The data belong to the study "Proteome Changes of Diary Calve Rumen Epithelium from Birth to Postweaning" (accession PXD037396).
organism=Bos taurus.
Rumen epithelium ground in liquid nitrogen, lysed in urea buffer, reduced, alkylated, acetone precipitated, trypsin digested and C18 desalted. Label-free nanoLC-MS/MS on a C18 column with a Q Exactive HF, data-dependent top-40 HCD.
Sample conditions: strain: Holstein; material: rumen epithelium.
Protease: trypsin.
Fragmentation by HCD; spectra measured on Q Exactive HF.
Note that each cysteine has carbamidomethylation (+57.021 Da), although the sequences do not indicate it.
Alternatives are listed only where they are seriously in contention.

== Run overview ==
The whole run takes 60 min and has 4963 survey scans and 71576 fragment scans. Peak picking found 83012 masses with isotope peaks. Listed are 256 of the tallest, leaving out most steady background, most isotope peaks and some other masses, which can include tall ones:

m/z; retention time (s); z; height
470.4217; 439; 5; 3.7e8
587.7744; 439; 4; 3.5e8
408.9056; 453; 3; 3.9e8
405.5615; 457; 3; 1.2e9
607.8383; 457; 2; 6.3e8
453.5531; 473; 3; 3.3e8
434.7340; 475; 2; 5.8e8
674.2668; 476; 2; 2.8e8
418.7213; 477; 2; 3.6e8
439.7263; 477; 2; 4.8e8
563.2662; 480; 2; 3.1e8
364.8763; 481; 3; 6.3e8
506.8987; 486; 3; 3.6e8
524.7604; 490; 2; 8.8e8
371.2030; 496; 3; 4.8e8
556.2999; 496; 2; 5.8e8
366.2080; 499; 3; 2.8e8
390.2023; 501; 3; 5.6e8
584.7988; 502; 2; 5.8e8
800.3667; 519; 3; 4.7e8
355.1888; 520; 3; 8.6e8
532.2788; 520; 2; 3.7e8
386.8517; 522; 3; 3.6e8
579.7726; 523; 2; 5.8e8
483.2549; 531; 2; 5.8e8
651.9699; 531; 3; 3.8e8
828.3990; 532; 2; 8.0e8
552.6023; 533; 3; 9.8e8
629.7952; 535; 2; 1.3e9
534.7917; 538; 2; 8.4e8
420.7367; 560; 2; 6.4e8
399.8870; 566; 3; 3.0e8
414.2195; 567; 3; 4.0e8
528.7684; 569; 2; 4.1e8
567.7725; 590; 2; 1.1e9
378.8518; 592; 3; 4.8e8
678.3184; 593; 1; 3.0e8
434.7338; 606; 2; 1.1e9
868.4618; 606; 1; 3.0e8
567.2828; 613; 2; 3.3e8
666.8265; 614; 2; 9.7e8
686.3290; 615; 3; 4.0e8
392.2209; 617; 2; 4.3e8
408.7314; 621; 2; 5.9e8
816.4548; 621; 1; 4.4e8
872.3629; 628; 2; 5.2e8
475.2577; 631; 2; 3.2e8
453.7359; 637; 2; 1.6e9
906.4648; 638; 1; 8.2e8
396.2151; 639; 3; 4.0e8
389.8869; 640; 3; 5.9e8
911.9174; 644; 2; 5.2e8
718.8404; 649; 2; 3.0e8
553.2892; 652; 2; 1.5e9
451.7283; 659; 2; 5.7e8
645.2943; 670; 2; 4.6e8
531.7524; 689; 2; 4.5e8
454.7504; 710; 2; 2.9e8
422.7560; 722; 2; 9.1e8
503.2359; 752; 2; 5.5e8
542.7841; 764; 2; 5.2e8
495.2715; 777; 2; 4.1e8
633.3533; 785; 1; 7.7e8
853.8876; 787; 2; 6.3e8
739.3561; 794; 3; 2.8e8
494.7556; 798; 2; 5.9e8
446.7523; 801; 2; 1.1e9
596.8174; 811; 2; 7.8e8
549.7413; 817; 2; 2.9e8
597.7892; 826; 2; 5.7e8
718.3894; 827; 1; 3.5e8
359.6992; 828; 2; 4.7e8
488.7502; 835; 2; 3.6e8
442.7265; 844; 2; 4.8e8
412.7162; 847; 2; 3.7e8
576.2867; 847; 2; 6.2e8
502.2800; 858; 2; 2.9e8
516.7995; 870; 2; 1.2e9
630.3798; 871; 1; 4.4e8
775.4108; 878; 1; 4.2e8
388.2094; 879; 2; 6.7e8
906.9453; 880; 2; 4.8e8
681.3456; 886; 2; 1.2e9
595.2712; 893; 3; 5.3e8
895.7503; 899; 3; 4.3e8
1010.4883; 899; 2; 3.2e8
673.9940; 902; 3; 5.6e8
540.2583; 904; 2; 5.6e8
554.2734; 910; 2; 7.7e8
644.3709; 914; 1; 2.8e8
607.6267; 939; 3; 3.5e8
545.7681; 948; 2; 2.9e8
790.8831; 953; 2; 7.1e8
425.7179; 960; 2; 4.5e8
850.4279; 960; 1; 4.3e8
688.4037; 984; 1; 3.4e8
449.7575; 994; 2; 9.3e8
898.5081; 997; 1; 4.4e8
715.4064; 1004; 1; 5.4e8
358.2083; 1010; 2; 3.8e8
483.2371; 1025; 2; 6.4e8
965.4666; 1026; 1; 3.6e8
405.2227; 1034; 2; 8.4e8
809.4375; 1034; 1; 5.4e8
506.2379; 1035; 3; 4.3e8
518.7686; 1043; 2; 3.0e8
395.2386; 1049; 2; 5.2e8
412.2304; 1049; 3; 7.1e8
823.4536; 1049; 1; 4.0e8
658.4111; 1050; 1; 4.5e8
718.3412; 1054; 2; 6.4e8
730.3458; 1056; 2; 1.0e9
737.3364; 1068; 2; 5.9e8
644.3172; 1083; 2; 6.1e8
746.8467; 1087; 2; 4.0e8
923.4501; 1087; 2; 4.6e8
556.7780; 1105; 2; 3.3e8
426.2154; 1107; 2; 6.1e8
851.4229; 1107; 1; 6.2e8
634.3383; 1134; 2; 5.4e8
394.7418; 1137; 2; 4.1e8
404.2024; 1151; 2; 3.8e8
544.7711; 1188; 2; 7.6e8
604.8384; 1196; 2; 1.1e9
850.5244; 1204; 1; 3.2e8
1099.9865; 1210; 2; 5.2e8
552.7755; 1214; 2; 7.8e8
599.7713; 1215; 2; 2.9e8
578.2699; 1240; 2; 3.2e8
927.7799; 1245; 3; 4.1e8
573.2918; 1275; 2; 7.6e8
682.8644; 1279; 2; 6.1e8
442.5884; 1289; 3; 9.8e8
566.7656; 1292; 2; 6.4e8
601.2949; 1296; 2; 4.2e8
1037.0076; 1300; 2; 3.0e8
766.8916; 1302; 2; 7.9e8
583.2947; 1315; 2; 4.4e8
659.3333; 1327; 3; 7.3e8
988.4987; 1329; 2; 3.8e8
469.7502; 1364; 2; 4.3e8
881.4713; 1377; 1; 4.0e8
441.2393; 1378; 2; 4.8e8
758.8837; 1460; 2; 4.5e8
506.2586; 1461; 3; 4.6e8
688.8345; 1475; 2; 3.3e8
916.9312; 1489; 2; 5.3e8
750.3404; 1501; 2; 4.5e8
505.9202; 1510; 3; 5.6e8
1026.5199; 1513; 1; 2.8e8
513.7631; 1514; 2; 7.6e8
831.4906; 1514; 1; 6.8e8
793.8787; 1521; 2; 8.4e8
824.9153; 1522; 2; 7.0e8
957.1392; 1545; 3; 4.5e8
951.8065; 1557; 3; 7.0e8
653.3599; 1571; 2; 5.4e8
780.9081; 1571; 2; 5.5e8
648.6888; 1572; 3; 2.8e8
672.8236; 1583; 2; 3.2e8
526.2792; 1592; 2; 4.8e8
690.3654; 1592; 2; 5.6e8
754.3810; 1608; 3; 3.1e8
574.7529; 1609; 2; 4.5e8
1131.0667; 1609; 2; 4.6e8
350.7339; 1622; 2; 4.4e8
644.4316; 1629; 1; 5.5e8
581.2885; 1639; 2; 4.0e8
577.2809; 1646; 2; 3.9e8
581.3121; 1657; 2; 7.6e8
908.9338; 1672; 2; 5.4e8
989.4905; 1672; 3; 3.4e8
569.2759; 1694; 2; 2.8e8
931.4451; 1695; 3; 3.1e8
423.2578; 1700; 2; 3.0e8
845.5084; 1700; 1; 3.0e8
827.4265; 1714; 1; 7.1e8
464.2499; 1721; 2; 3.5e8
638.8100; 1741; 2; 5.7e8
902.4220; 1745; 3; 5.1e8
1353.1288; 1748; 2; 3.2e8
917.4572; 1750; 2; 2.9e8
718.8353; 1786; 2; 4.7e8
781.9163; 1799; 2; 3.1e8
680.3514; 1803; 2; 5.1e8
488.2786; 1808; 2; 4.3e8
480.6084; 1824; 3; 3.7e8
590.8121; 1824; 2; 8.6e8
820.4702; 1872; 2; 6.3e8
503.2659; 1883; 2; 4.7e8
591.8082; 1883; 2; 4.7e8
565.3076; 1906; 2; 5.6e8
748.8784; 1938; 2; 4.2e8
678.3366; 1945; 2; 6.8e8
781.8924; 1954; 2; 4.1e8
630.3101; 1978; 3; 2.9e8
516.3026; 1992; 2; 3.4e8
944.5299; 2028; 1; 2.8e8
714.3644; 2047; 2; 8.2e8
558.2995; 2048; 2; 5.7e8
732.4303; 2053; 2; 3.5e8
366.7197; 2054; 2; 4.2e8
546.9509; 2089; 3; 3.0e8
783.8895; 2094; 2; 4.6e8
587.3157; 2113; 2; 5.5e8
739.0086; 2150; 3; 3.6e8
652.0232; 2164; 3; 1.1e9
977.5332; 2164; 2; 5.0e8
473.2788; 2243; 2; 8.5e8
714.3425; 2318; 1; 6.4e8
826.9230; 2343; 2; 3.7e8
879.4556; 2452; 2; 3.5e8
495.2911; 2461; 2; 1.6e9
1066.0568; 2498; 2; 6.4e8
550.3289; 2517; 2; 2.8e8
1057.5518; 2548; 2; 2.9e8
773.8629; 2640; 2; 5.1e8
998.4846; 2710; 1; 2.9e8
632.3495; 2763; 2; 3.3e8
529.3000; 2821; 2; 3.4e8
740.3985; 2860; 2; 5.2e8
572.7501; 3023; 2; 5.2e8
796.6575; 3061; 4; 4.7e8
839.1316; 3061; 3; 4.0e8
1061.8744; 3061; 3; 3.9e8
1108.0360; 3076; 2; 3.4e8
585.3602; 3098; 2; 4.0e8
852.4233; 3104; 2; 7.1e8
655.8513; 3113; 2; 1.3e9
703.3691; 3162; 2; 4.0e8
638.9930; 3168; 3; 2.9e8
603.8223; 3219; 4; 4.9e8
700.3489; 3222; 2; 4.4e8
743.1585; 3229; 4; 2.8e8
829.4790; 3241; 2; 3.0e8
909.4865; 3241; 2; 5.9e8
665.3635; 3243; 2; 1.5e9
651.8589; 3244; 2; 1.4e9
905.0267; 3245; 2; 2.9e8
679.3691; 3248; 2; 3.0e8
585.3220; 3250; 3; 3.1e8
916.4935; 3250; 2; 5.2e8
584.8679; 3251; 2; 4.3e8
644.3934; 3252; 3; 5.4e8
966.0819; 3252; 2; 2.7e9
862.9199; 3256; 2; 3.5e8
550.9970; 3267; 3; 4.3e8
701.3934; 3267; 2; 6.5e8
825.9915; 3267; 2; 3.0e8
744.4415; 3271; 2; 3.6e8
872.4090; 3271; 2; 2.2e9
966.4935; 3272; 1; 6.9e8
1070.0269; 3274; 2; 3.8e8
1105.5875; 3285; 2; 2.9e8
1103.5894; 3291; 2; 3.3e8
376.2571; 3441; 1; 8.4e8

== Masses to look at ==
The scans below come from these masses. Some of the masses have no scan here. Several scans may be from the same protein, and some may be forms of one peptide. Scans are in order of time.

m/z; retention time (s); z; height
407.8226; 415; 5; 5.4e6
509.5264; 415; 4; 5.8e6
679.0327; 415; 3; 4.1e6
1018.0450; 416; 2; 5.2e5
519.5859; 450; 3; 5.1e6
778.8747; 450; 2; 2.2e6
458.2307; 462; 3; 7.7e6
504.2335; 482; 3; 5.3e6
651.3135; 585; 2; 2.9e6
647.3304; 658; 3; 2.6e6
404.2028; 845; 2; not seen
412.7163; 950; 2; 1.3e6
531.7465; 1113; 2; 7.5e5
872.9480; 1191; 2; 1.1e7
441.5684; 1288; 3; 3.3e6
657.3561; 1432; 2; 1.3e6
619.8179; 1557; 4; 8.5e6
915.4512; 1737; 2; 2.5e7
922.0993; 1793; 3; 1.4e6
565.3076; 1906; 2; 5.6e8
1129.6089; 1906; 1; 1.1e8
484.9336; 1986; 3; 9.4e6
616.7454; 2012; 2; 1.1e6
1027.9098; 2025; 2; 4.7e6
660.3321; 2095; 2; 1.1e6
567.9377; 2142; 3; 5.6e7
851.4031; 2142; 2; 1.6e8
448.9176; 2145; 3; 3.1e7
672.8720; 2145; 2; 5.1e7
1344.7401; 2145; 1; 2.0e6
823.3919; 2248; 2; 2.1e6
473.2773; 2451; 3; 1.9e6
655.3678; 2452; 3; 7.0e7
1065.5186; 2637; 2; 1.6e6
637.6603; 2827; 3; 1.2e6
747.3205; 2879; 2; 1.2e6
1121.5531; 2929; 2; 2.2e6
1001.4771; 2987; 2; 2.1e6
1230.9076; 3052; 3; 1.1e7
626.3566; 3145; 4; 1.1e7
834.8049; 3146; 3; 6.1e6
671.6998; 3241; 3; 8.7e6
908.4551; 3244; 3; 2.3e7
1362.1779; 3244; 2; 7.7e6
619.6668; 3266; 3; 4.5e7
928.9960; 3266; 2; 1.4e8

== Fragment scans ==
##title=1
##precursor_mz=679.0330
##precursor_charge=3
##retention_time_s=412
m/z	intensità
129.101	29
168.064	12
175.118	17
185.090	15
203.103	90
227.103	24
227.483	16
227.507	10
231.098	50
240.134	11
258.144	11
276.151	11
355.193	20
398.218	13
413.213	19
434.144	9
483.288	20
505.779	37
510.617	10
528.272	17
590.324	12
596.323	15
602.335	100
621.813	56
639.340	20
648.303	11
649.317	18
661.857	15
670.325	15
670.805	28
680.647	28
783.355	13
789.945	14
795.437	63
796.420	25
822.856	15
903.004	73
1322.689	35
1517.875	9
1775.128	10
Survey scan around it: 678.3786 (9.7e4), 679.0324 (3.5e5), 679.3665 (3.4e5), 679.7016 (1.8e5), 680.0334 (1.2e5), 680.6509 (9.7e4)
Ion assignments:
mz,ion
129.101,y1-H2O
185.090,int PS
203.103,a2
227.103,int EP
231.098,b2
258.144,y2-H2O
276.151,y2
355.193,int PEK
398.218,y7 2+
413.213,y3
483.288,int PEKK
505.779,y9 2+
528.272,int PQSSK
602.335,y16 3+
661.857,y12 2+
789.945,y14 2+
795.437,y7
903.004,y16 2+
1322.689,y12
Peptide candidates:
1) TEPEKKPQSSKPSVVHEK | 0.90

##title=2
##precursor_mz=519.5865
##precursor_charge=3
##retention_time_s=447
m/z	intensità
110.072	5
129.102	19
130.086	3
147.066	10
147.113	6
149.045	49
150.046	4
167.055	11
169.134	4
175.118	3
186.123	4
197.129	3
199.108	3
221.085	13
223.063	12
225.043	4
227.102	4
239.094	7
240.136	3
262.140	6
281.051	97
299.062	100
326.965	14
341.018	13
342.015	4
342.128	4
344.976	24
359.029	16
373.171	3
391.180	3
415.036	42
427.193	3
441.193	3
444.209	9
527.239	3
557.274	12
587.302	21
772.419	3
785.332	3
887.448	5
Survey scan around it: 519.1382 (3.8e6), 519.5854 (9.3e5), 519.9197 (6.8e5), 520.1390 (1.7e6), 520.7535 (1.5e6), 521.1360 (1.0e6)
Ion assignments:
mz,ion
129.102,y1-H2O
130.086,y1-NH3
147.113,y1
240.136,b2-H2O
262.140,y2
373.171,y3-H2O
391.180,y3
444.209,b4
557.274,y10 2+
587.302,y5
772.419,y7
785.332,b7
887.448,y8
Peptide candidates:
1) KEADPEDGKPVEDK | 0.90

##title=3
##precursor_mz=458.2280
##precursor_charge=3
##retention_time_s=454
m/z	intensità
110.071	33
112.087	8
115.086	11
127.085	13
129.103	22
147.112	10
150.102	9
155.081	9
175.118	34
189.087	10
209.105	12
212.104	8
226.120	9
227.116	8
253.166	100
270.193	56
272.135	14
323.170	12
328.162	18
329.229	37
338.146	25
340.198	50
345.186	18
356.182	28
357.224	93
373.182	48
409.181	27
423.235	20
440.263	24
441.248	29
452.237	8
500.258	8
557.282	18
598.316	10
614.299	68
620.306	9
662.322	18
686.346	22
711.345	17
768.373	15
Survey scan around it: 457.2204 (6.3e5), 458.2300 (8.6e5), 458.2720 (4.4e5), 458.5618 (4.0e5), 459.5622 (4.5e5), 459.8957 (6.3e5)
Ion assignments:
mz,ion
110.071,immonium H
112.087,immonium R-NH3
175.118,y1
212.104,int GPG
338.146,b3
356.182,y7 2+
409.181,b4
500.258,y4
557.282,y5
614.299,y6
662.322,b7
711.345,y7
768.373,y8
Peptide candidates:
1) AEHAPVGPGGSTHR | 0.99

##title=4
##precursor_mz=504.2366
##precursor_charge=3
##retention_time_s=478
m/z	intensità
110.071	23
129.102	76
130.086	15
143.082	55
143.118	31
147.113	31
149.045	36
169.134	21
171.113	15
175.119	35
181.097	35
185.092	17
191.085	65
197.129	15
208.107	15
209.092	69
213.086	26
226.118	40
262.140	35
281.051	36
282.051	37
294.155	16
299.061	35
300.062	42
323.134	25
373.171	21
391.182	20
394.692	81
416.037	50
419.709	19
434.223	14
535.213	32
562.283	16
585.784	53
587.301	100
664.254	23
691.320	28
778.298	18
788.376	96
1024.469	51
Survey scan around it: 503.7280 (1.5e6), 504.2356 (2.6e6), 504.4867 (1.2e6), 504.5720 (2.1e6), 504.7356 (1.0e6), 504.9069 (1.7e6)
Ion assignments:
mz,ion
129.102,y1-H2O
130.086,y1-NH3
147.113,y1
208.107,b2-H2O
209.092,b2-NH3
226.118,b2
262.140,y2
294.155,y5 2+
323.134,b3-H2O
373.171,y3-H2O
391.182,y3
535.213,b5-H2O
585.784,y10 2+
587.301,y5
664.254,b6-H2O
778.298,b7-H2O
Peptide candidates:
1) QPDPDENKPVEDK | 0.99

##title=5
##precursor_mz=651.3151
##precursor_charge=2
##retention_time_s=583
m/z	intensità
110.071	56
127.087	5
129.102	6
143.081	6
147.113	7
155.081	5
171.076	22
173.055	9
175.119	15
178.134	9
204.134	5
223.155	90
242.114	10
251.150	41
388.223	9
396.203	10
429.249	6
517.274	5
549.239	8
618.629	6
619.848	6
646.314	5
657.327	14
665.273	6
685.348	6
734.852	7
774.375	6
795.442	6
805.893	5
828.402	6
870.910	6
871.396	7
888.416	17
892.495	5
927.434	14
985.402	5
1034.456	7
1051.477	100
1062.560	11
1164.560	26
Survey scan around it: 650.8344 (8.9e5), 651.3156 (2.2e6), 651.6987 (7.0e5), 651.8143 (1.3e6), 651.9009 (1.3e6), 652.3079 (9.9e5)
Ion assignments:
mz,ion
110.071,immonium H
175.119,y1
223.155,a2
251.150,b2
396.203,b3-H2O
517.274,y4
646.314,y5
774.375,y6
871.396,y7-NH3
888.416,y7
1034.456,y8-NH3
1051.477,y8
1164.560,y9
Peptide candidates:
1) HIYNQEENVR | 0.99

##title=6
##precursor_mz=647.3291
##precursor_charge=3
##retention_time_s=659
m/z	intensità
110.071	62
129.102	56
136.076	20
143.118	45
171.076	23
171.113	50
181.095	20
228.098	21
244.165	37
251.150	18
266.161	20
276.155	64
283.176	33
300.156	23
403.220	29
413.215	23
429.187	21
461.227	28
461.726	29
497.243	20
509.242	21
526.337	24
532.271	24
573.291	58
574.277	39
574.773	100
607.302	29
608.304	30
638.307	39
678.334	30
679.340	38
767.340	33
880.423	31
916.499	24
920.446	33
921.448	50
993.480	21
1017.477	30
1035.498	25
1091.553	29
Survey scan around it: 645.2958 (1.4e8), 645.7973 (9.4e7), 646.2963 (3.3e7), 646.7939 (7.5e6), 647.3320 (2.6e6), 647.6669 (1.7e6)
Ion assignments:
mz,ion
110.071,immonium H
129.102,y1-H2O
136.076,immonium Y
244.165,y2
429.187,b3
526.337,y5
Peptide candidates:
1) YQHLLDDNKEGTPGKPK | 0.60

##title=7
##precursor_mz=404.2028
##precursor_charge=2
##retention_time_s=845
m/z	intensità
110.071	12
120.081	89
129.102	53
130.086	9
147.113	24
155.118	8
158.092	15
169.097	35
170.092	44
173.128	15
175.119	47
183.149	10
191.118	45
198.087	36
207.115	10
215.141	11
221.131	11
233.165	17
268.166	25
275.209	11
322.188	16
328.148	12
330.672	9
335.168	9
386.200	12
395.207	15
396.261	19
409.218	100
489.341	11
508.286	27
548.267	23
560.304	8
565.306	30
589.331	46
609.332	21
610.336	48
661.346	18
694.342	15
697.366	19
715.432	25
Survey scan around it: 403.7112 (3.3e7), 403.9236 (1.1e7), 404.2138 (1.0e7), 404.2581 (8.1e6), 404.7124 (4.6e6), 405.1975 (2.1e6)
Ion assignments:
mz,ion
120.081,immonium F
158.092,y1-NH3
175.119,y1
322.188,y2
409.218,y3
508.286,y4
609.332,y5
Peptide candidates:
1) [-17.0265]-QSTVSFR | 0.99

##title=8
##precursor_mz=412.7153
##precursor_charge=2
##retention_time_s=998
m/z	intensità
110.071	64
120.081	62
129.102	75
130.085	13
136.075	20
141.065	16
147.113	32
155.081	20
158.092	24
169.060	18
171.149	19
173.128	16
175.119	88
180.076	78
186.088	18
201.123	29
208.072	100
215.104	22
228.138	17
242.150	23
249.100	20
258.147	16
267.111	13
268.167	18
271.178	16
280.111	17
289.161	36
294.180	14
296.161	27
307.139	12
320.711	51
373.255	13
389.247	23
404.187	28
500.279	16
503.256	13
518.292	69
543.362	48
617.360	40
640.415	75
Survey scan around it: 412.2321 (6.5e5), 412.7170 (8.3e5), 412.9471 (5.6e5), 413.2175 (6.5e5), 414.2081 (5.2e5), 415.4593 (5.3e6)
Ion assignments:
mz,ion
120.081,immonium F
158.092,y1-NH3
175.119,y1
296.161,y5-H2O 2+
503.256,b5
Peptide candidates:
1) QSTVSFR | 0.85

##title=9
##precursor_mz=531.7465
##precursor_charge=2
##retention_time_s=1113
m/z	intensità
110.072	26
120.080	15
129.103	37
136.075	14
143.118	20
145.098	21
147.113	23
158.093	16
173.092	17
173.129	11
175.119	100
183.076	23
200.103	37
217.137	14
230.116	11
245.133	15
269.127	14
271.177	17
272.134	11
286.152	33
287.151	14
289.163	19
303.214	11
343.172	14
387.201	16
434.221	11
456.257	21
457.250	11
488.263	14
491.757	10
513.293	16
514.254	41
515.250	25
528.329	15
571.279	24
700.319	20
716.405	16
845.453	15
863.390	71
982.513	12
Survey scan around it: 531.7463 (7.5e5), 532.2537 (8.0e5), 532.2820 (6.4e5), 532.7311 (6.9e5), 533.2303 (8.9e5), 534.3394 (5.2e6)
Ion assignments:
mz,ion
136.075,immonium Y
158.093,y1-NH3
175.119,y1
183.076,b2-NH3
200.103,b2
272.134,y2
343.172,y3
456.257,y4
571.279,y5
700.319,y6
863.390,y7
Peptide candidates:
1) AQYEDIAN[-17.0265]R | 0.65

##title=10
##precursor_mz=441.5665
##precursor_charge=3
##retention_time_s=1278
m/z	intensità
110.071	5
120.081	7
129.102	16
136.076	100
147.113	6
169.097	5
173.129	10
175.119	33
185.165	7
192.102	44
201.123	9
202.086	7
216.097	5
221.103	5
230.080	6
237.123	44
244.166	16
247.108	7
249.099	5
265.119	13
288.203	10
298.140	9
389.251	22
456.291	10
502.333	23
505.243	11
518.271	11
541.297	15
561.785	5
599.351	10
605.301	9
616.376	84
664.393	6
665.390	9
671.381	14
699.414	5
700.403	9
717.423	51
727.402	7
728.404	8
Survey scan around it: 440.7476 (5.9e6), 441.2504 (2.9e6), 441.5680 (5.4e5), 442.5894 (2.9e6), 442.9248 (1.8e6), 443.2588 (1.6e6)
Ion assignments:
mz,ion
120.081,immonium F
173.129,a2
175.119,y1
201.123,b2
505.243,y10 2+
541.297,b6-H2O
561.785,y11 2+
605.301,y12 2+
Peptide candidates:
1) ISISASGGGFRN[+0.9840]R | 0.65

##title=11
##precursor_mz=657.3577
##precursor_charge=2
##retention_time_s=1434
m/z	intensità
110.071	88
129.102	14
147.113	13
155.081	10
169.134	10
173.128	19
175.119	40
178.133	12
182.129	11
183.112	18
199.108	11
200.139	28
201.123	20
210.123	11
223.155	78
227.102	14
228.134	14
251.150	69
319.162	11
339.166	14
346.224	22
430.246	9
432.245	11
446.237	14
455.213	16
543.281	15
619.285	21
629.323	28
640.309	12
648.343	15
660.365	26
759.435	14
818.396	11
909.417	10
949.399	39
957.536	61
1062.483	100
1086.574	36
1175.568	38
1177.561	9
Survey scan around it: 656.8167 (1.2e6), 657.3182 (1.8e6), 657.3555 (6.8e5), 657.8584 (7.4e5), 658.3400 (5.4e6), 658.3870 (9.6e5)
Ion assignments:
mz,ion
175.119,y1
200.139,a2
210.123,b2-H2O
228.134,b2
339.166,b3-H2O
446.237,y4
660.365,y6
759.435,y7
957.536,y9
1086.574,y10
Peptide candidates:
1) QVEPTVTISPSR | 0.99
Probable second peptide in the scan: HLLSQDEWER, charge 2, m/z 656.82; its peaks: b2 251.150, y4 619.285, y7 949.399, y8 1062.483, y9 1175.568

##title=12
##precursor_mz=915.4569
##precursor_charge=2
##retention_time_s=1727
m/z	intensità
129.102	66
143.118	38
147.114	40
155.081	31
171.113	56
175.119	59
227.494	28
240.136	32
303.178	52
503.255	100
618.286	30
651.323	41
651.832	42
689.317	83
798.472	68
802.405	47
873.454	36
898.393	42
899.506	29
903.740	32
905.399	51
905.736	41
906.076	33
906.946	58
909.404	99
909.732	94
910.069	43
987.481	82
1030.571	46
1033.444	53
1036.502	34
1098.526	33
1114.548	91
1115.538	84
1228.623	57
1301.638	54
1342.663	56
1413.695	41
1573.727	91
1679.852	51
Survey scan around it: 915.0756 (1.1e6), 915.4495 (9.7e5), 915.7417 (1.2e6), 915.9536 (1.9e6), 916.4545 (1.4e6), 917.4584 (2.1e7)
Ion assignments:
mz,ion
175.119,y1
240.136,b2-NH3
303.178,y2
503.255,y4
618.286,y5
689.317,y6
802.405,y7
906.946,parent-NH3 2+
987.481,y9
1098.526,y10-NH3
1115.538,y10
1228.623,y11
1342.663,y12
1413.695,y13
1573.727,y14
Peptide candidates:
1) KQCANLQNAIADAEQR | 0.90

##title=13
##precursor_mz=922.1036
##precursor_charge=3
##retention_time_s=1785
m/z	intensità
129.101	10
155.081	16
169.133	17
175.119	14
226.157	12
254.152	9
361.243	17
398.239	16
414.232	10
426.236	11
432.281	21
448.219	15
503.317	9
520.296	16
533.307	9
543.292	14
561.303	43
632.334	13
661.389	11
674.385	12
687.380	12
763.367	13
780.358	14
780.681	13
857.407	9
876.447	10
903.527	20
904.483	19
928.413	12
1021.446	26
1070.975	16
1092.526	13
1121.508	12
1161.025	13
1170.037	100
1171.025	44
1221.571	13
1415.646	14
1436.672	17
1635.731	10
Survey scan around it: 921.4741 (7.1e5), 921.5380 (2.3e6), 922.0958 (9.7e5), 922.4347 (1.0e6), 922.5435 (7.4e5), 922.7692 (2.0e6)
Ion assignments:
mz,ion
155.081,b2-H2O
175.119,y1
254.152,int GPV
398.239,a5
426.236,b5
763.367,y8
876.447,y9
928.413,y18 2+
1021.446,y20 2+
1070.975,y21 2+
1092.526,y11
1121.508,y22 2+
1161.025,y23-H2O 2+
1170.037,y23 2+
1221.571,y12
1415.646,y14
1635.731,y16
Peptide candidates:
1) ATGPVPTVGEGYGYGHESELSQGSSAAR | 0.90

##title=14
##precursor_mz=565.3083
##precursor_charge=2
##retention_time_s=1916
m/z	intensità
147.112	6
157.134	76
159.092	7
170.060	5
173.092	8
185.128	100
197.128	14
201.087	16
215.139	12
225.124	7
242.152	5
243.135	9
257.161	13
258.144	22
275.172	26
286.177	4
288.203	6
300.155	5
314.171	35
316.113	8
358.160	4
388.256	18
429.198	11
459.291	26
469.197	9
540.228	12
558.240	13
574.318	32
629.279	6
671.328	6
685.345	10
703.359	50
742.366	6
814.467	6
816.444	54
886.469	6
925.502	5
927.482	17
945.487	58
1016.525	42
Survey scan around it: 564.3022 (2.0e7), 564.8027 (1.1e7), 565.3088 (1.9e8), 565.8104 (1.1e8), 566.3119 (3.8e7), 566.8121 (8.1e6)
Ion assignments:
mz,ion
147.112,y1
157.134,a2
173.092,int AE-CO
185.128,b2
201.087,int AE
215.139,int EL-CO
225.124,int EL-H2O
243.135,int EL
257.161,y2-H2O
258.144,y2-NH3
275.172,y2
286.177,a3
300.155,int DAL
314.171,b3
316.113,int EDA
358.160,int LED
388.256,y3
429.198,int LEDA
459.291,y4
574.318,y5
671.328,b6
685.345,y6-H2O
703.359,y6
742.366,b7
816.444,y7
927.482,y8-H2O
945.487,y8
1016.525,y9
Peptide candidates:
1) LAELEDALQK | 0.99

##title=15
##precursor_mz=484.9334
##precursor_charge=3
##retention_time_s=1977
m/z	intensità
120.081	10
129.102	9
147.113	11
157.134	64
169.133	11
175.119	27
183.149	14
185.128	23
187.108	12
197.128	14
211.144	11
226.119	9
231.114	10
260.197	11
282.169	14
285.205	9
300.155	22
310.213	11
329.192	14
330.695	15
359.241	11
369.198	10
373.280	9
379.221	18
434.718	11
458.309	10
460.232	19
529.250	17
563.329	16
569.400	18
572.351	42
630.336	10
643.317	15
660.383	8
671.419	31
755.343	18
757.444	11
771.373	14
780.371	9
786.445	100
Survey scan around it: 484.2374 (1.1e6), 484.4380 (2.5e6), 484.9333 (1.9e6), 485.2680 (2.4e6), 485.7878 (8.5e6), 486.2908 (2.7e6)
Ion assignments:
mz,ion
129.102,y1-H2O
147.113,y1
260.197,y2
285.205,y5 2+
373.280,y3
529.250,b4
569.400,y5
755.343,b6
Peptide candidates:
1) AWRDPEEPVLLK | 0.90
Probable second peptide in the scan: ALDVNVALR, charge 2, m/z 485.79; its peaks: y1 175.119, b2 185.128, b3 300.155, y3 359.241, y4 458.309, y5 572.351, y6 671.419, y7 786.445

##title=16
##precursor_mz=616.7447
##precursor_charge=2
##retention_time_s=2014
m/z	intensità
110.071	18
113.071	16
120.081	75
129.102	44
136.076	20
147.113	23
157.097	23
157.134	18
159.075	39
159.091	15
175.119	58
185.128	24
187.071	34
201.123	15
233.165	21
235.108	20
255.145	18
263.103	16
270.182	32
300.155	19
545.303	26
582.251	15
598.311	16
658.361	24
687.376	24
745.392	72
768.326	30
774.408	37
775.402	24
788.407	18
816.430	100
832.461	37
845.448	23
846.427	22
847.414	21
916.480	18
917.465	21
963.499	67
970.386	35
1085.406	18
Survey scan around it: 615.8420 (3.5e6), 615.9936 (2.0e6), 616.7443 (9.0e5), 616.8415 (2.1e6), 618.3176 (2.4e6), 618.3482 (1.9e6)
Ion assignments:
mz,ion
120.081,immonium F
136.076,immonium Y
159.091,immonium W
175.119,y1
235.108,a2
263.103,b2
582.251,y4
768.326,y5
970.386,y7
1085.406,y8
Peptide candidates:
1) FDSDWDEYR | 0.99

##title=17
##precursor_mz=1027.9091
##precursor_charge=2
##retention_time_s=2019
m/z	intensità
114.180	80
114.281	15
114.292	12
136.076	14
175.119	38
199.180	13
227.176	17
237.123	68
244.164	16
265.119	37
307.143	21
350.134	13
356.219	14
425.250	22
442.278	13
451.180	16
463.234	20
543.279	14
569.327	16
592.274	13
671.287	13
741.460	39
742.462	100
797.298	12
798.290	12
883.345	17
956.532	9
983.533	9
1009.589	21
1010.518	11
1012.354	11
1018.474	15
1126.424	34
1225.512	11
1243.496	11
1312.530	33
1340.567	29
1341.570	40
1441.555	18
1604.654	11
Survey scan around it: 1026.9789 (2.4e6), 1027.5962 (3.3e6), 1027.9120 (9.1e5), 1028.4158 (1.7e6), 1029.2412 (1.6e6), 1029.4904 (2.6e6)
Ion assignments:
mz,ion
136.076,immonium Y
237.123,a2
265.119,b2
307.143,y2
350.134,int YAD
451.180,b4
463.234,y4
592.274,y5
883.345,y7
1126.424,y9
1225.512,y10
1312.530,y11
1441.555,y12
1604.654,y13
Peptide candidates:
1) TYADYESVNECMEGVCK | 0.99

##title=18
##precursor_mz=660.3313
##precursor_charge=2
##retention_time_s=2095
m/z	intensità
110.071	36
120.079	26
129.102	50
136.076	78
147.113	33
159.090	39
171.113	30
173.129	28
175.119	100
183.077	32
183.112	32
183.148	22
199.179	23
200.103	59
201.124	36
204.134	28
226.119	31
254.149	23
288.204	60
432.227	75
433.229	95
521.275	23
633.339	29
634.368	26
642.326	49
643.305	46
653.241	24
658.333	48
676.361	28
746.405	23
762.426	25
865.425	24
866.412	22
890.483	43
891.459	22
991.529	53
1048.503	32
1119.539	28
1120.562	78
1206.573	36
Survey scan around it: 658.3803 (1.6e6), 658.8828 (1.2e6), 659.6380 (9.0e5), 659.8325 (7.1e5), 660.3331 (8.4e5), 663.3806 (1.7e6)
Ion assignments:
mz,ion
175.119,y1
183.077,b2-NH3
200.103,b2
288.204,y2
633.339,y5
890.483,y8
991.529,y9
1120.562,y10
Peptide candidates:
1) AQETGSLVMDIR | 0.99

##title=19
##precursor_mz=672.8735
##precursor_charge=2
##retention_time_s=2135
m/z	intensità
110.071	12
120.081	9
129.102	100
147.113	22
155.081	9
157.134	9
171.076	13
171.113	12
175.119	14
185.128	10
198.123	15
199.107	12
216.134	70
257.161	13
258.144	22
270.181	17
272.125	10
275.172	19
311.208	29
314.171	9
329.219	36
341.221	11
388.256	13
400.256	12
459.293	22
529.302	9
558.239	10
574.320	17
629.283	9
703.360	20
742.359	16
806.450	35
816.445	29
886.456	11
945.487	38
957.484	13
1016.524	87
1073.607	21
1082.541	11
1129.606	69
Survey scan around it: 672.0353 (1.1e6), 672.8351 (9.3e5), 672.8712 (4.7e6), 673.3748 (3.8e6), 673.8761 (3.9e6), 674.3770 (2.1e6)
Against scan 14, this peptide measures about 215.13 Da heavier. Recurring here: that scan's y2, y3, y4, y5, y6, y7, y8 and y9. Moved by the same mass: scan 14's b2 to 400.256 (b4 here), b3 to 529.302 (b5 here), b6 to 886.456 (b8 here), b7 to 957.484 (b9 here).
Ion assignments:
mz,ion
129.102,y1-H2O
147.113,y1
157.134,int LA-CO
185.128,int LA
198.123,b2-H2O
199.107,b2-NH3
216.134,b2
257.161,y2-H2O
258.144,y2-NH3
275.172,y2
311.208,b3-H2O
314.171,int LAE
329.219,b3
388.256,y3
400.256,b4
459.293,y4
529.302,b5
574.320,y5
703.360,y6
816.445,y7
886.456,b8
945.487,y8
957.484,b9
1016.524,y9
1129.606,y10
Peptide candidates:
1) SKLAELEDALQK | 0.99

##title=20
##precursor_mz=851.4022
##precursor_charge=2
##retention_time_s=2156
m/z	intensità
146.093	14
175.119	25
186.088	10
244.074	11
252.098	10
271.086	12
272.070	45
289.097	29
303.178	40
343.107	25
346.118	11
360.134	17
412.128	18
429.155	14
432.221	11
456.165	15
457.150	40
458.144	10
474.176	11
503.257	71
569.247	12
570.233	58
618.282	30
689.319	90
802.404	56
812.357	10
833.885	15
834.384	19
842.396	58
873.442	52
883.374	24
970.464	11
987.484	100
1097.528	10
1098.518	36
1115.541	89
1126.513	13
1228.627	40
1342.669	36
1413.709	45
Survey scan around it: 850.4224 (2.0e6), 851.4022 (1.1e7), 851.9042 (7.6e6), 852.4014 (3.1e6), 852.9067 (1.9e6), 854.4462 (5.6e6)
Compared with scan 12, this peptide measures about 128.11 Da lighter. Recurring here: scan 12's y5, y6, y7, y9, y10, y11, y12 and y13.
Ion assignments:
mz,ion
175.119,y1
186.088,int AN
271.086,b2-H2O
272.070,b2-NH3
289.097,b2
303.178,y2
343.107,b3-NH3
346.118,int CAN
360.134,b3
432.221,y3
456.165,b4-H2O
457.150,b4-NH3
474.176,b4
503.257,y4
569.247,b5-H2O
570.233,b5-NH3
618.282,y5
689.319,y6
802.404,y7
842.396,parent-H2O 2+
873.442,y8
883.374,b8-NH3
970.464,y9-NH3
987.484,y9
1097.528,y10-H2O
1098.518,y10-NH3
1115.541,y10
1228.627,y11
1342.669,y12
1413.709,y13
Peptide candidates:
1) QCANLQNAIADAEQR | 0.99

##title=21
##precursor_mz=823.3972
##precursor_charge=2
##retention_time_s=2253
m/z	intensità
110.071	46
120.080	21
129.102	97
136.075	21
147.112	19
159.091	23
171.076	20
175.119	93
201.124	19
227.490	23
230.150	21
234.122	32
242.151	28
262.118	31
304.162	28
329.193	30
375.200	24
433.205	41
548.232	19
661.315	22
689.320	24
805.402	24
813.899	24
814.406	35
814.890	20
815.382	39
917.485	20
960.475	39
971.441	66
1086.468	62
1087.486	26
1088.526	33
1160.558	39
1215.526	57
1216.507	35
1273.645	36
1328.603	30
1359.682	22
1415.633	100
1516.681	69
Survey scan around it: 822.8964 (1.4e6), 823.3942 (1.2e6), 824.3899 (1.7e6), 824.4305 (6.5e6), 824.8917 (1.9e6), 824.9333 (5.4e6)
Ion assignments:
mz,ion
120.080,immonium F
136.075,immonium Y
175.119,y1
201.124,int SL
230.150,b2
304.162,y2
433.205,y3
548.232,y4
661.315,y5
971.441,y7
1086.468,y8
1215.526,y9
1328.603,y10
1415.633,y11
1516.681,y12
Peptide candidates:
1) KTSLEDFYLDEER selected as M+1 | 0.90

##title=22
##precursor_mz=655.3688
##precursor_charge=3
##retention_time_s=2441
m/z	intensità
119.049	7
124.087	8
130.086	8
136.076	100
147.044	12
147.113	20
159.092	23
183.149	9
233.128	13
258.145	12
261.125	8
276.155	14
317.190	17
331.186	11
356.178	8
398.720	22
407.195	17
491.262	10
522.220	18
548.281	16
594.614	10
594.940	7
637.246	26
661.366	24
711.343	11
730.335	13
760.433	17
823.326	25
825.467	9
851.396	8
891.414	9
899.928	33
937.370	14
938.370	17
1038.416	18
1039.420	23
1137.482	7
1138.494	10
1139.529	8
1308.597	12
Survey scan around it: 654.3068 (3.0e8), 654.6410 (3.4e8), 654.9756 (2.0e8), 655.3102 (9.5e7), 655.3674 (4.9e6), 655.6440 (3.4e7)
Ion assignments:
mz,ion
398.720,b7 2+
825.467,y7-H2O
Peptide candidates:
1) MSHTILLVQPTKRPEGR selected as M+1 | 0.40
2) KYIHLPSPSAVLHIMEK selected as M+1 | 0.05

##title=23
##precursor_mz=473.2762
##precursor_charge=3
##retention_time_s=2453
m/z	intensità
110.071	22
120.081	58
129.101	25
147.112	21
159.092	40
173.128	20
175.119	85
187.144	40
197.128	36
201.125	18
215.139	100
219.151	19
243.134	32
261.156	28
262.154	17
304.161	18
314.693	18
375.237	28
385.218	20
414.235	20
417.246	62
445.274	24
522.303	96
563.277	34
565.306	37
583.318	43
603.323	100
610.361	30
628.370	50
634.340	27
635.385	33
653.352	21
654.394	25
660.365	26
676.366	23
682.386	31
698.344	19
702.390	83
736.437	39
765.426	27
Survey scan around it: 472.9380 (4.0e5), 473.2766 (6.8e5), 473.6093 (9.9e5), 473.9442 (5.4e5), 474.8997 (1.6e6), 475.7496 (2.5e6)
Ion assignments:
mz,ion
120.081,b2-NH3 2+
175.119,y1
262.154,y2
375.237,y3
385.218,b3
522.303,y4
565.306,b5-H2O
583.318,b5
635.385,y5
654.394,a6
682.386,b6
736.437,y6
765.426,b7-H2O
Peptide candidates:
1) RVEPTVTIFLSR | 0.99

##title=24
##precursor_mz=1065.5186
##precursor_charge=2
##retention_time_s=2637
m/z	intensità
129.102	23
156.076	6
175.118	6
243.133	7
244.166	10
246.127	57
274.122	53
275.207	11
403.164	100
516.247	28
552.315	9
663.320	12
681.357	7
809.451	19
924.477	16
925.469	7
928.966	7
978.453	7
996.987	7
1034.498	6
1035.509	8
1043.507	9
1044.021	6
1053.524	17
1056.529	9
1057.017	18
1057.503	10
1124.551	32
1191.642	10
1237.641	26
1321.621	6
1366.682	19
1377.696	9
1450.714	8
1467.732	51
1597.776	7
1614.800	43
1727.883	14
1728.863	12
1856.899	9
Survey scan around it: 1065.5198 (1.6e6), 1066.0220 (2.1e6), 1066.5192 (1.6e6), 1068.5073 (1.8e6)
Ion assignments:
mz,ion
129.102,y1-H2O
243.133,int LE
246.127,a2
274.122,b2
275.207,y2
403.164,b3
516.247,b4
552.315,y4
663.320,b5
681.357,y5
809.451,y6
924.477,y7
928.966,y15 2+
1035.509,y8-H2O
1053.524,y8
1056.529,parent-H2O 2+
1057.017,parent-NH3 2+
1124.551,y9
1237.641,y10
1366.682,y11
1450.714,y12-NH3
1467.732,y12
1597.776,y13-NH3
1614.800,y13
1727.883,y14
Peptide candidates:
1) CLELFTELAEDKENYKK | 0.99

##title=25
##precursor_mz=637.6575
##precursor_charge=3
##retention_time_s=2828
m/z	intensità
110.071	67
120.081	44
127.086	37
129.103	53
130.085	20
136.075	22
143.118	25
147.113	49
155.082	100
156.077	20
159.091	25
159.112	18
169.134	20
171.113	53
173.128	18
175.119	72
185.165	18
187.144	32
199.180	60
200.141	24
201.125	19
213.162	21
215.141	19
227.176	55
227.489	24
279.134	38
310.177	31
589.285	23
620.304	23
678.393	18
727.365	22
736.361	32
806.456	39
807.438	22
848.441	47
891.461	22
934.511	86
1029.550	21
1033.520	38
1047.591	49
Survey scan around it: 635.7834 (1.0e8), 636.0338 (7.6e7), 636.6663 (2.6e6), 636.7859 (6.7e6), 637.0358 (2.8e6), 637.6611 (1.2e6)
Ion assignments:
mz,ion
110.071,immonium H
120.081,immonium F
127.086,a2
129.103,y1-H2O
130.085,y1-NH3
136.075,immonium Y
147.113,y1
155.082,b2
310.177,y2
727.365,y13-H2O 2+
736.361,y13 2+
891.461,y7
Peptide candidates:
1) GPVSVGIDASHSSFFLYK | 0.90
Probable second peptide in the scan: LLLGAGAVAYGIR, charge 2, m/z 637.39; its peaks: y1 175.119, b2 227.176, y6 678.393, y8 806.456, y10 934.511, y11 1047.591

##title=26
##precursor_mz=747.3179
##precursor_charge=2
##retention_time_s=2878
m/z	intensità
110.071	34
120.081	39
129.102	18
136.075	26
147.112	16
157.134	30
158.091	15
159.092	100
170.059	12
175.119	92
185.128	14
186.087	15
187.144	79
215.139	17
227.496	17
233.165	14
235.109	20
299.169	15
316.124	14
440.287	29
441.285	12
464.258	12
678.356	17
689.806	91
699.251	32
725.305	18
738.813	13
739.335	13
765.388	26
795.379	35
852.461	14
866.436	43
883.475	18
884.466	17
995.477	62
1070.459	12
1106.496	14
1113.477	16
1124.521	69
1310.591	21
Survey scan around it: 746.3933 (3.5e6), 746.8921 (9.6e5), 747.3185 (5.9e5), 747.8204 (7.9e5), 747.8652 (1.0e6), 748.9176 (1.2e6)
Ion assignments: nothing assigned
Peptide candidates: no confident match

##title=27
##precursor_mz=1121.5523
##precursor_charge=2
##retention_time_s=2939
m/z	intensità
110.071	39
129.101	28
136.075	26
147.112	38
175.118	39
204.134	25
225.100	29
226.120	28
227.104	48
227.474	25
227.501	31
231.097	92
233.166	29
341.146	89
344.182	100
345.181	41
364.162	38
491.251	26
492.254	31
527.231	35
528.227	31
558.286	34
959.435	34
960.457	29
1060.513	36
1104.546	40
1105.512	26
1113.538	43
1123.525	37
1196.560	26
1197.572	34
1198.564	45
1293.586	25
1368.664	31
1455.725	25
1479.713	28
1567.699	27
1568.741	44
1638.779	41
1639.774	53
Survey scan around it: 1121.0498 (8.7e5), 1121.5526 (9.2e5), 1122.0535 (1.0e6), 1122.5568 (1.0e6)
Ion assignments:
mz,ion
110.071,immonium H
129.101,y1-H2O
136.075,immonium Y
147.112,y1
204.134,y2
231.097,b2
344.182,b3
364.162,y3
491.251,b4
527.231,y4
959.435,y8
1293.586,y11-NH3
1567.699,y14
1638.779,y15
1639.774,y15 isotope
Peptide candidates:
1) TELFIAAEGIHTGQ[+0.9840]FVYCGK | 0.45
2) TELFIAAEGIHTGQFVYCGK selected as M+1 | 0.40

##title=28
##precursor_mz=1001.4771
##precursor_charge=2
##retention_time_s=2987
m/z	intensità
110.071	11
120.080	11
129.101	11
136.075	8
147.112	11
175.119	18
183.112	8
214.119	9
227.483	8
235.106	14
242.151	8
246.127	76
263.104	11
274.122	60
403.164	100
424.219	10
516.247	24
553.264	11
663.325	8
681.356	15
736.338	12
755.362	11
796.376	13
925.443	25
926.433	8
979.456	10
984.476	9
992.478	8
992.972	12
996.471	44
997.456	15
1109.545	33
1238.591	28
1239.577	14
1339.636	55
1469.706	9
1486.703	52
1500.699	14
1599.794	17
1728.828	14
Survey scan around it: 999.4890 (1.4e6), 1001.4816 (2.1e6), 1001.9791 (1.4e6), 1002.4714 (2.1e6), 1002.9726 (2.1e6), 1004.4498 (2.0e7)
Relative to scan 24, this peptide measures about 128.08 Da lighter. The peaks in common include scan 24's b2, b3, b4 and b5. Shifted by that mass: that scan's y5 to 553.264 (y4 here), y6 to 681.356 (y5 here), y7 to 796.376 (y6 here), y9 to 996.471 (y8 here), y10 to 1109.545 (y9 here).
Ion assignments:
mz,ion
120.080,immonium F
129.101,y1-H2O
136.075,immonium Y
147.112,y1
246.127,a2
274.122,b2
403.164,b3
424.219,y3
516.247,b4
553.264,y4
663.325,b5
681.356,y5
796.376,y6
992.478,parent-H2O 2+
992.972,parent-NH3 2+
996.471,y8
1109.545,y9
1238.591,y10
1339.636,y11
1486.703,y12
1599.794,y13
1728.828,y14
Peptide candidates:
1) CLELFTELAEDKENYK | 0.99

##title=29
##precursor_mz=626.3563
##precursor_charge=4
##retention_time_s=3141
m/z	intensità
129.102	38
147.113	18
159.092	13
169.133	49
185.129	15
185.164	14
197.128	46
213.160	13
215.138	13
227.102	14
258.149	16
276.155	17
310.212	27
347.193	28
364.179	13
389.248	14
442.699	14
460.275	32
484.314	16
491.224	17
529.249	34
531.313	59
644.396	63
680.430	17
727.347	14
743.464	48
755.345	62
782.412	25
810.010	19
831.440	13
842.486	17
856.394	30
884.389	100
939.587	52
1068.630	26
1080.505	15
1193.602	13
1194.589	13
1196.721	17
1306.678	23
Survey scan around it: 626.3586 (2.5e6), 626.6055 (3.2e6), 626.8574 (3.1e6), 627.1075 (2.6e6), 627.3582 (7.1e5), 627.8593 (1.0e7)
Relative to scan 15, the neutral mass is about 1049.62 Da heavier. The peaks in common include scan 15's b4, b6 and y1. Moved by the same mass, divided by the ion's charge: that scan's y5 2+ to 810.010 (y15 2+ here).
Ion assignments:
mz,ion
129.102,y1-H2O
147.113,y1
159.092,immonium W
169.133,int PV-CO
185.129,int LA
185.164,int VL-CO
197.128,int PV
213.160,int VL
227.102,int PE
276.155,y2
310.212,int PVL
347.193,y3
442.699,b7 2+
460.275,y4
484.314,int LLKE
491.224,b8 2+
529.249,b4
531.313,y5
644.396,y6
680.430,int PVLLKE
727.347,a6
743.464,y7
755.345,b6
782.412,b13 2+
810.010,y15 2+
856.394,a7
884.389,b7
939.587,y9
1068.630,y10
1080.505,b9
1193.602,b10
1196.721,y11
1306.678,b11
Peptide candidates:
1) AWRDPEEPVLLKEPVVLALAEK | 0.99

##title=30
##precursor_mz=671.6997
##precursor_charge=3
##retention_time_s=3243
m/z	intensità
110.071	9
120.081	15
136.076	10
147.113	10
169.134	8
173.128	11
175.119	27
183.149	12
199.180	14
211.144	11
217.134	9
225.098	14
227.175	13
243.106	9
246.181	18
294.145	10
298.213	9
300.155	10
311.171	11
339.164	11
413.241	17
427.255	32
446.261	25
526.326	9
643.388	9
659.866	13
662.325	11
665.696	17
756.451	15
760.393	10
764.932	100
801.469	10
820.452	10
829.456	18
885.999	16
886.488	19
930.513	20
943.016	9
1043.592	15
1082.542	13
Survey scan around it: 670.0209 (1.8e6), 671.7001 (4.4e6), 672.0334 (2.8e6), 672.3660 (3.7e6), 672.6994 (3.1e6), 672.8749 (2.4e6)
Ion assignments:
mz,ion
136.076,immonium Y
175.119,y1
183.149,int PL-CO
199.180,int LL-CO
211.144,int PL
225.098,b2-H2O
227.175,int LL
243.106,b2
339.164,b3-NH3
659.866,y10 2+
665.696,parent-H2O 3+
764.932,y12 2+
820.452,y13-H2O 2+
829.456,y13 2+
885.999,y14 2+
943.016,y15 2+
Peptide candidates:
1) QNLEPLLEQYINNLRR | 0.90

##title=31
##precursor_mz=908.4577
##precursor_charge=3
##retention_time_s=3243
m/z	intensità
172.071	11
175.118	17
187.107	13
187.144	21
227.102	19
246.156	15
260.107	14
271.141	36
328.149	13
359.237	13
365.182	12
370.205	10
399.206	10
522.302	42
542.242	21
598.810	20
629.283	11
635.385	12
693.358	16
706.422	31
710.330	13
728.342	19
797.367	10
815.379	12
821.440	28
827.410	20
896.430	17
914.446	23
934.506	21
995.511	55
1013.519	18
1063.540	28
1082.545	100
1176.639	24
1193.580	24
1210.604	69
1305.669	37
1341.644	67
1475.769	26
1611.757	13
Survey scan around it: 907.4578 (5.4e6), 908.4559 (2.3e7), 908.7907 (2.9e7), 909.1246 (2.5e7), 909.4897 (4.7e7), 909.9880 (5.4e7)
Ion assignments:
mz,ion
172.071,int GN
175.118,y1
187.107,b2
227.102,int PE
246.156,y2
260.107,int MQ
271.141,int VGN
328.149,int PET
359.237,y3
370.205,int VVGN
522.302,y4
542.242,int PETVD
635.385,y5
706.422,y6
710.330,b7-H2O
728.342,b7
797.367,b8-H2O
815.379,b8
821.440,y7
896.430,b9-H2O
914.446,b9
995.511,y9
1013.519,b10
1082.545,y10
1193.580,y11-NH3
1210.604,y11
1341.644,y12
1611.757,y15
Peptide candidates:
1) VSPETVDSVVVGNVMQSSSDAIYLAR | 0.98

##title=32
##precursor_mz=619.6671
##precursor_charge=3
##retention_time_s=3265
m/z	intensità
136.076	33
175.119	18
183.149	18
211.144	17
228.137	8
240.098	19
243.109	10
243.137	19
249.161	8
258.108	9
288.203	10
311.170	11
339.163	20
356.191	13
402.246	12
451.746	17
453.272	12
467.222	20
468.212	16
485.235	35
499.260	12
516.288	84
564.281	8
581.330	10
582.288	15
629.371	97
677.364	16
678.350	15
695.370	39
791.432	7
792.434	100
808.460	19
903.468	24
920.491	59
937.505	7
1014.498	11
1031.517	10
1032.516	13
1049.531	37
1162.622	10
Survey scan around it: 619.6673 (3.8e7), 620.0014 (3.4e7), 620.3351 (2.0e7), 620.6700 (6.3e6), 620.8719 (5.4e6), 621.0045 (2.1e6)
Ion assignments:
mz,ion
136.076,immonium Y
175.119,y1
183.149,int PL-CO
211.144,int PL
240.098,int EQ-H2O
243.109,b2
258.108,int EQ
288.203,y2
339.163,b3-NH3
356.191,b3
402.246,y3
453.272,int LEPL
467.222,b4-H2O
468.212,b4-NH3
485.235,b4
499.260,y4-NH3
516.288,y4
564.281,b5-H2O
581.330,int PLLEQ
582.288,b5
629.371,y5
677.364,b6-H2O
678.350,b6-NH3
695.370,b6
791.432,b7-NH3
792.434,y6
808.460,b7
903.468,y7-NH3
920.491,y7
937.505,b8
1031.517,y8-H2O
1032.516,y8-NH3
1049.531,y8
1162.622,y9
Peptide candidates:
1) QNLEPLLEQYINNLR | 0.99

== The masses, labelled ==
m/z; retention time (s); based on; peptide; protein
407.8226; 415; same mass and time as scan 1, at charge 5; TEPEKKPQSSKPSVVHEK; Calpastatin (Q9XSX1)
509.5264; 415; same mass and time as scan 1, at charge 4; TEPEKKPQSSKPSVVHEK; Calpastatin (Q9XSX1)
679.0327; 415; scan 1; TEPEKKPQSSKPSVVHEK; Calpastatin (Q9XSX1)
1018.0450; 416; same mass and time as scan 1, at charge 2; TEPEKKPQSSKPSVVHEK; Calpastatin (Q9XSX1)
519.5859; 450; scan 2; KEADPEDGKPVEDK; Calpastatin (Q9XSX1)
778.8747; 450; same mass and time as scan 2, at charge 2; KEADPEDGKPVEDK; Calpastatin (Q9XSX1)
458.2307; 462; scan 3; AEHAPVGPGGSTHR; GIT1
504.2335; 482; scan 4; QPDPDENKPVEDK; Calpastatin (Q9XSX1)
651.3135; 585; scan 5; HIYNQEENVR; BoLA-DQB
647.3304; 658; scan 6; YQHLLDDNKEGTPGKPK (uncertain); Calpastatin (Q9XSX1), if the peptide is right
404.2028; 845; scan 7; [-17.0265]-QSTVSFR; KRT5 (or a close relative)
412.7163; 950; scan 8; QSTVSFR; KRT5 (or a close relative)
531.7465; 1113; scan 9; AQYEDIAN[-17.0265]R (uncertain); KRT5 (or a close relative), if the peptide is right
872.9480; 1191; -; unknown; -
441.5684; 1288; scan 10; ISISASGGGFRN[+0.9840]R (uncertain); KRT5 (or a close relative), if the peptide is right
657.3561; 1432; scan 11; QVEPTVTISPSR; a variant or close relative of BoLA-DQB
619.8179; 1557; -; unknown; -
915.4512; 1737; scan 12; KQCANLQNAIADAEQR; KRT5 (or a close relative)
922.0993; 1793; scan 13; ATGPVPTVGEGYGYGHESELSQGSSAAR; RBM4
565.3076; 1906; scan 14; LAELEDALQK; KRT5 (or a close relative)
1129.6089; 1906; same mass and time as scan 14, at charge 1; LAELEDALQK; KRT5 (or a close relative)
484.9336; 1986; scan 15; AWRDPEEPVLLK; AKR1A1
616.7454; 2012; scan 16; FDSDWDEYR; BoLA-DQB
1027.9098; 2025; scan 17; TYADYESVNECMEGVCK; ERH
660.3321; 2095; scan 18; AQETGSLVMDIR; LMO7
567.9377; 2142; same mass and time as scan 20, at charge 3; QCANLQNAIADAEQR; KRT5 (or a close relative)
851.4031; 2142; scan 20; QCANLQNAIADAEQR; KRT5 (or a close relative)
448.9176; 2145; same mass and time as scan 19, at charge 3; SKLAELEDALQK; KRT5 (or a close relative)
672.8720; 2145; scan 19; SKLAELEDALQK; KRT5 (or a close relative)
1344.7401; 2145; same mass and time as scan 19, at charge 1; SKLAELEDALQK; KRT5 (or a close relative)
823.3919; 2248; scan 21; KTSLEDFYLDEER selected as M+1; SERPINF1
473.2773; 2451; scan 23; RVEPTVTIFLSR; BoLA-DQB
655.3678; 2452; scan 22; MSHTILLVQPTKRPEGR selected as M+1 (only a guess); ERH, if the peptide is right
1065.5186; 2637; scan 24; CLELFTELAEDKENYKK; HSP90AA1
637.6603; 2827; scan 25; GPVSVGIDASHSSFFLYK; CTSS
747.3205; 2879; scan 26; unknown; -
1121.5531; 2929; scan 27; TELFIAAEGIHTGQ[+0.9840]FVYCGK (uncertain); RPL8
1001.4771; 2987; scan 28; CLELFTELAEDKENYK; HSP90AA1
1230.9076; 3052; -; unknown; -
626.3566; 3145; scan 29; AWRDPEEPVLLKEPVVLALAEK; AKR1A1
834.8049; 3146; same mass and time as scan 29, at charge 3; AWRDPEEPVLLKEPVVLALAEK; AKR1A1
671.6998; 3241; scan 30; QNLEPLLEQYINNLRR; KRT5 (or a close relative)
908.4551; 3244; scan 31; VSPETVDSVVVGNVMQSSSDAIYLAR; ACAA2
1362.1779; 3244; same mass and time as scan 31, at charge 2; VSPETVDSVVVGNVMQSSSDAIYLAR; ACAA2
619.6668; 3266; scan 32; QNLEPLLEQYINNLR; KRT5 (or a close relative)
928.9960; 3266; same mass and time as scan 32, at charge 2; QNLEPLLEQYINNLR; KRT5 (or a close relative)

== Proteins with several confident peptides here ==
- Scans 1, 2 and 4: 3 peptides of Calpastatin (Q9XSX1). These scans cover residues 101-118, 515-528 and 654-666 of its 786 residues. Scan 6 may belong here too.
- Scans 5, 11, 16 and 23: 4 peptides of MHC class II antigen (BoLA-DQB, A0A8T9EGZ7) or of its close relatives.
- Scans 7, 8, 12, 14, 19, 20, 30 and 32: 7 peptides of Keratin, type II cytoskeletal 5 (KRT5, Q5XQN5). These scans cover residues 4-10, 214-229, 406-421 and 431-442 of its 601 residues. Scans 9 and 10 may belong here too.
- Scans 15 and 29: 2 peptides of Aldo-keto reductase family 1 member A1 (AKR1A1, Q3ZCJ2). These scans cover residues 219-240 of its 325 residues.
- Scans 24 and 28: 2 peptides of Heat shock protein HSP 90-alpha (HSP90AA1, Q76LV2). These scans cover residues 421-437 of its 733 residues.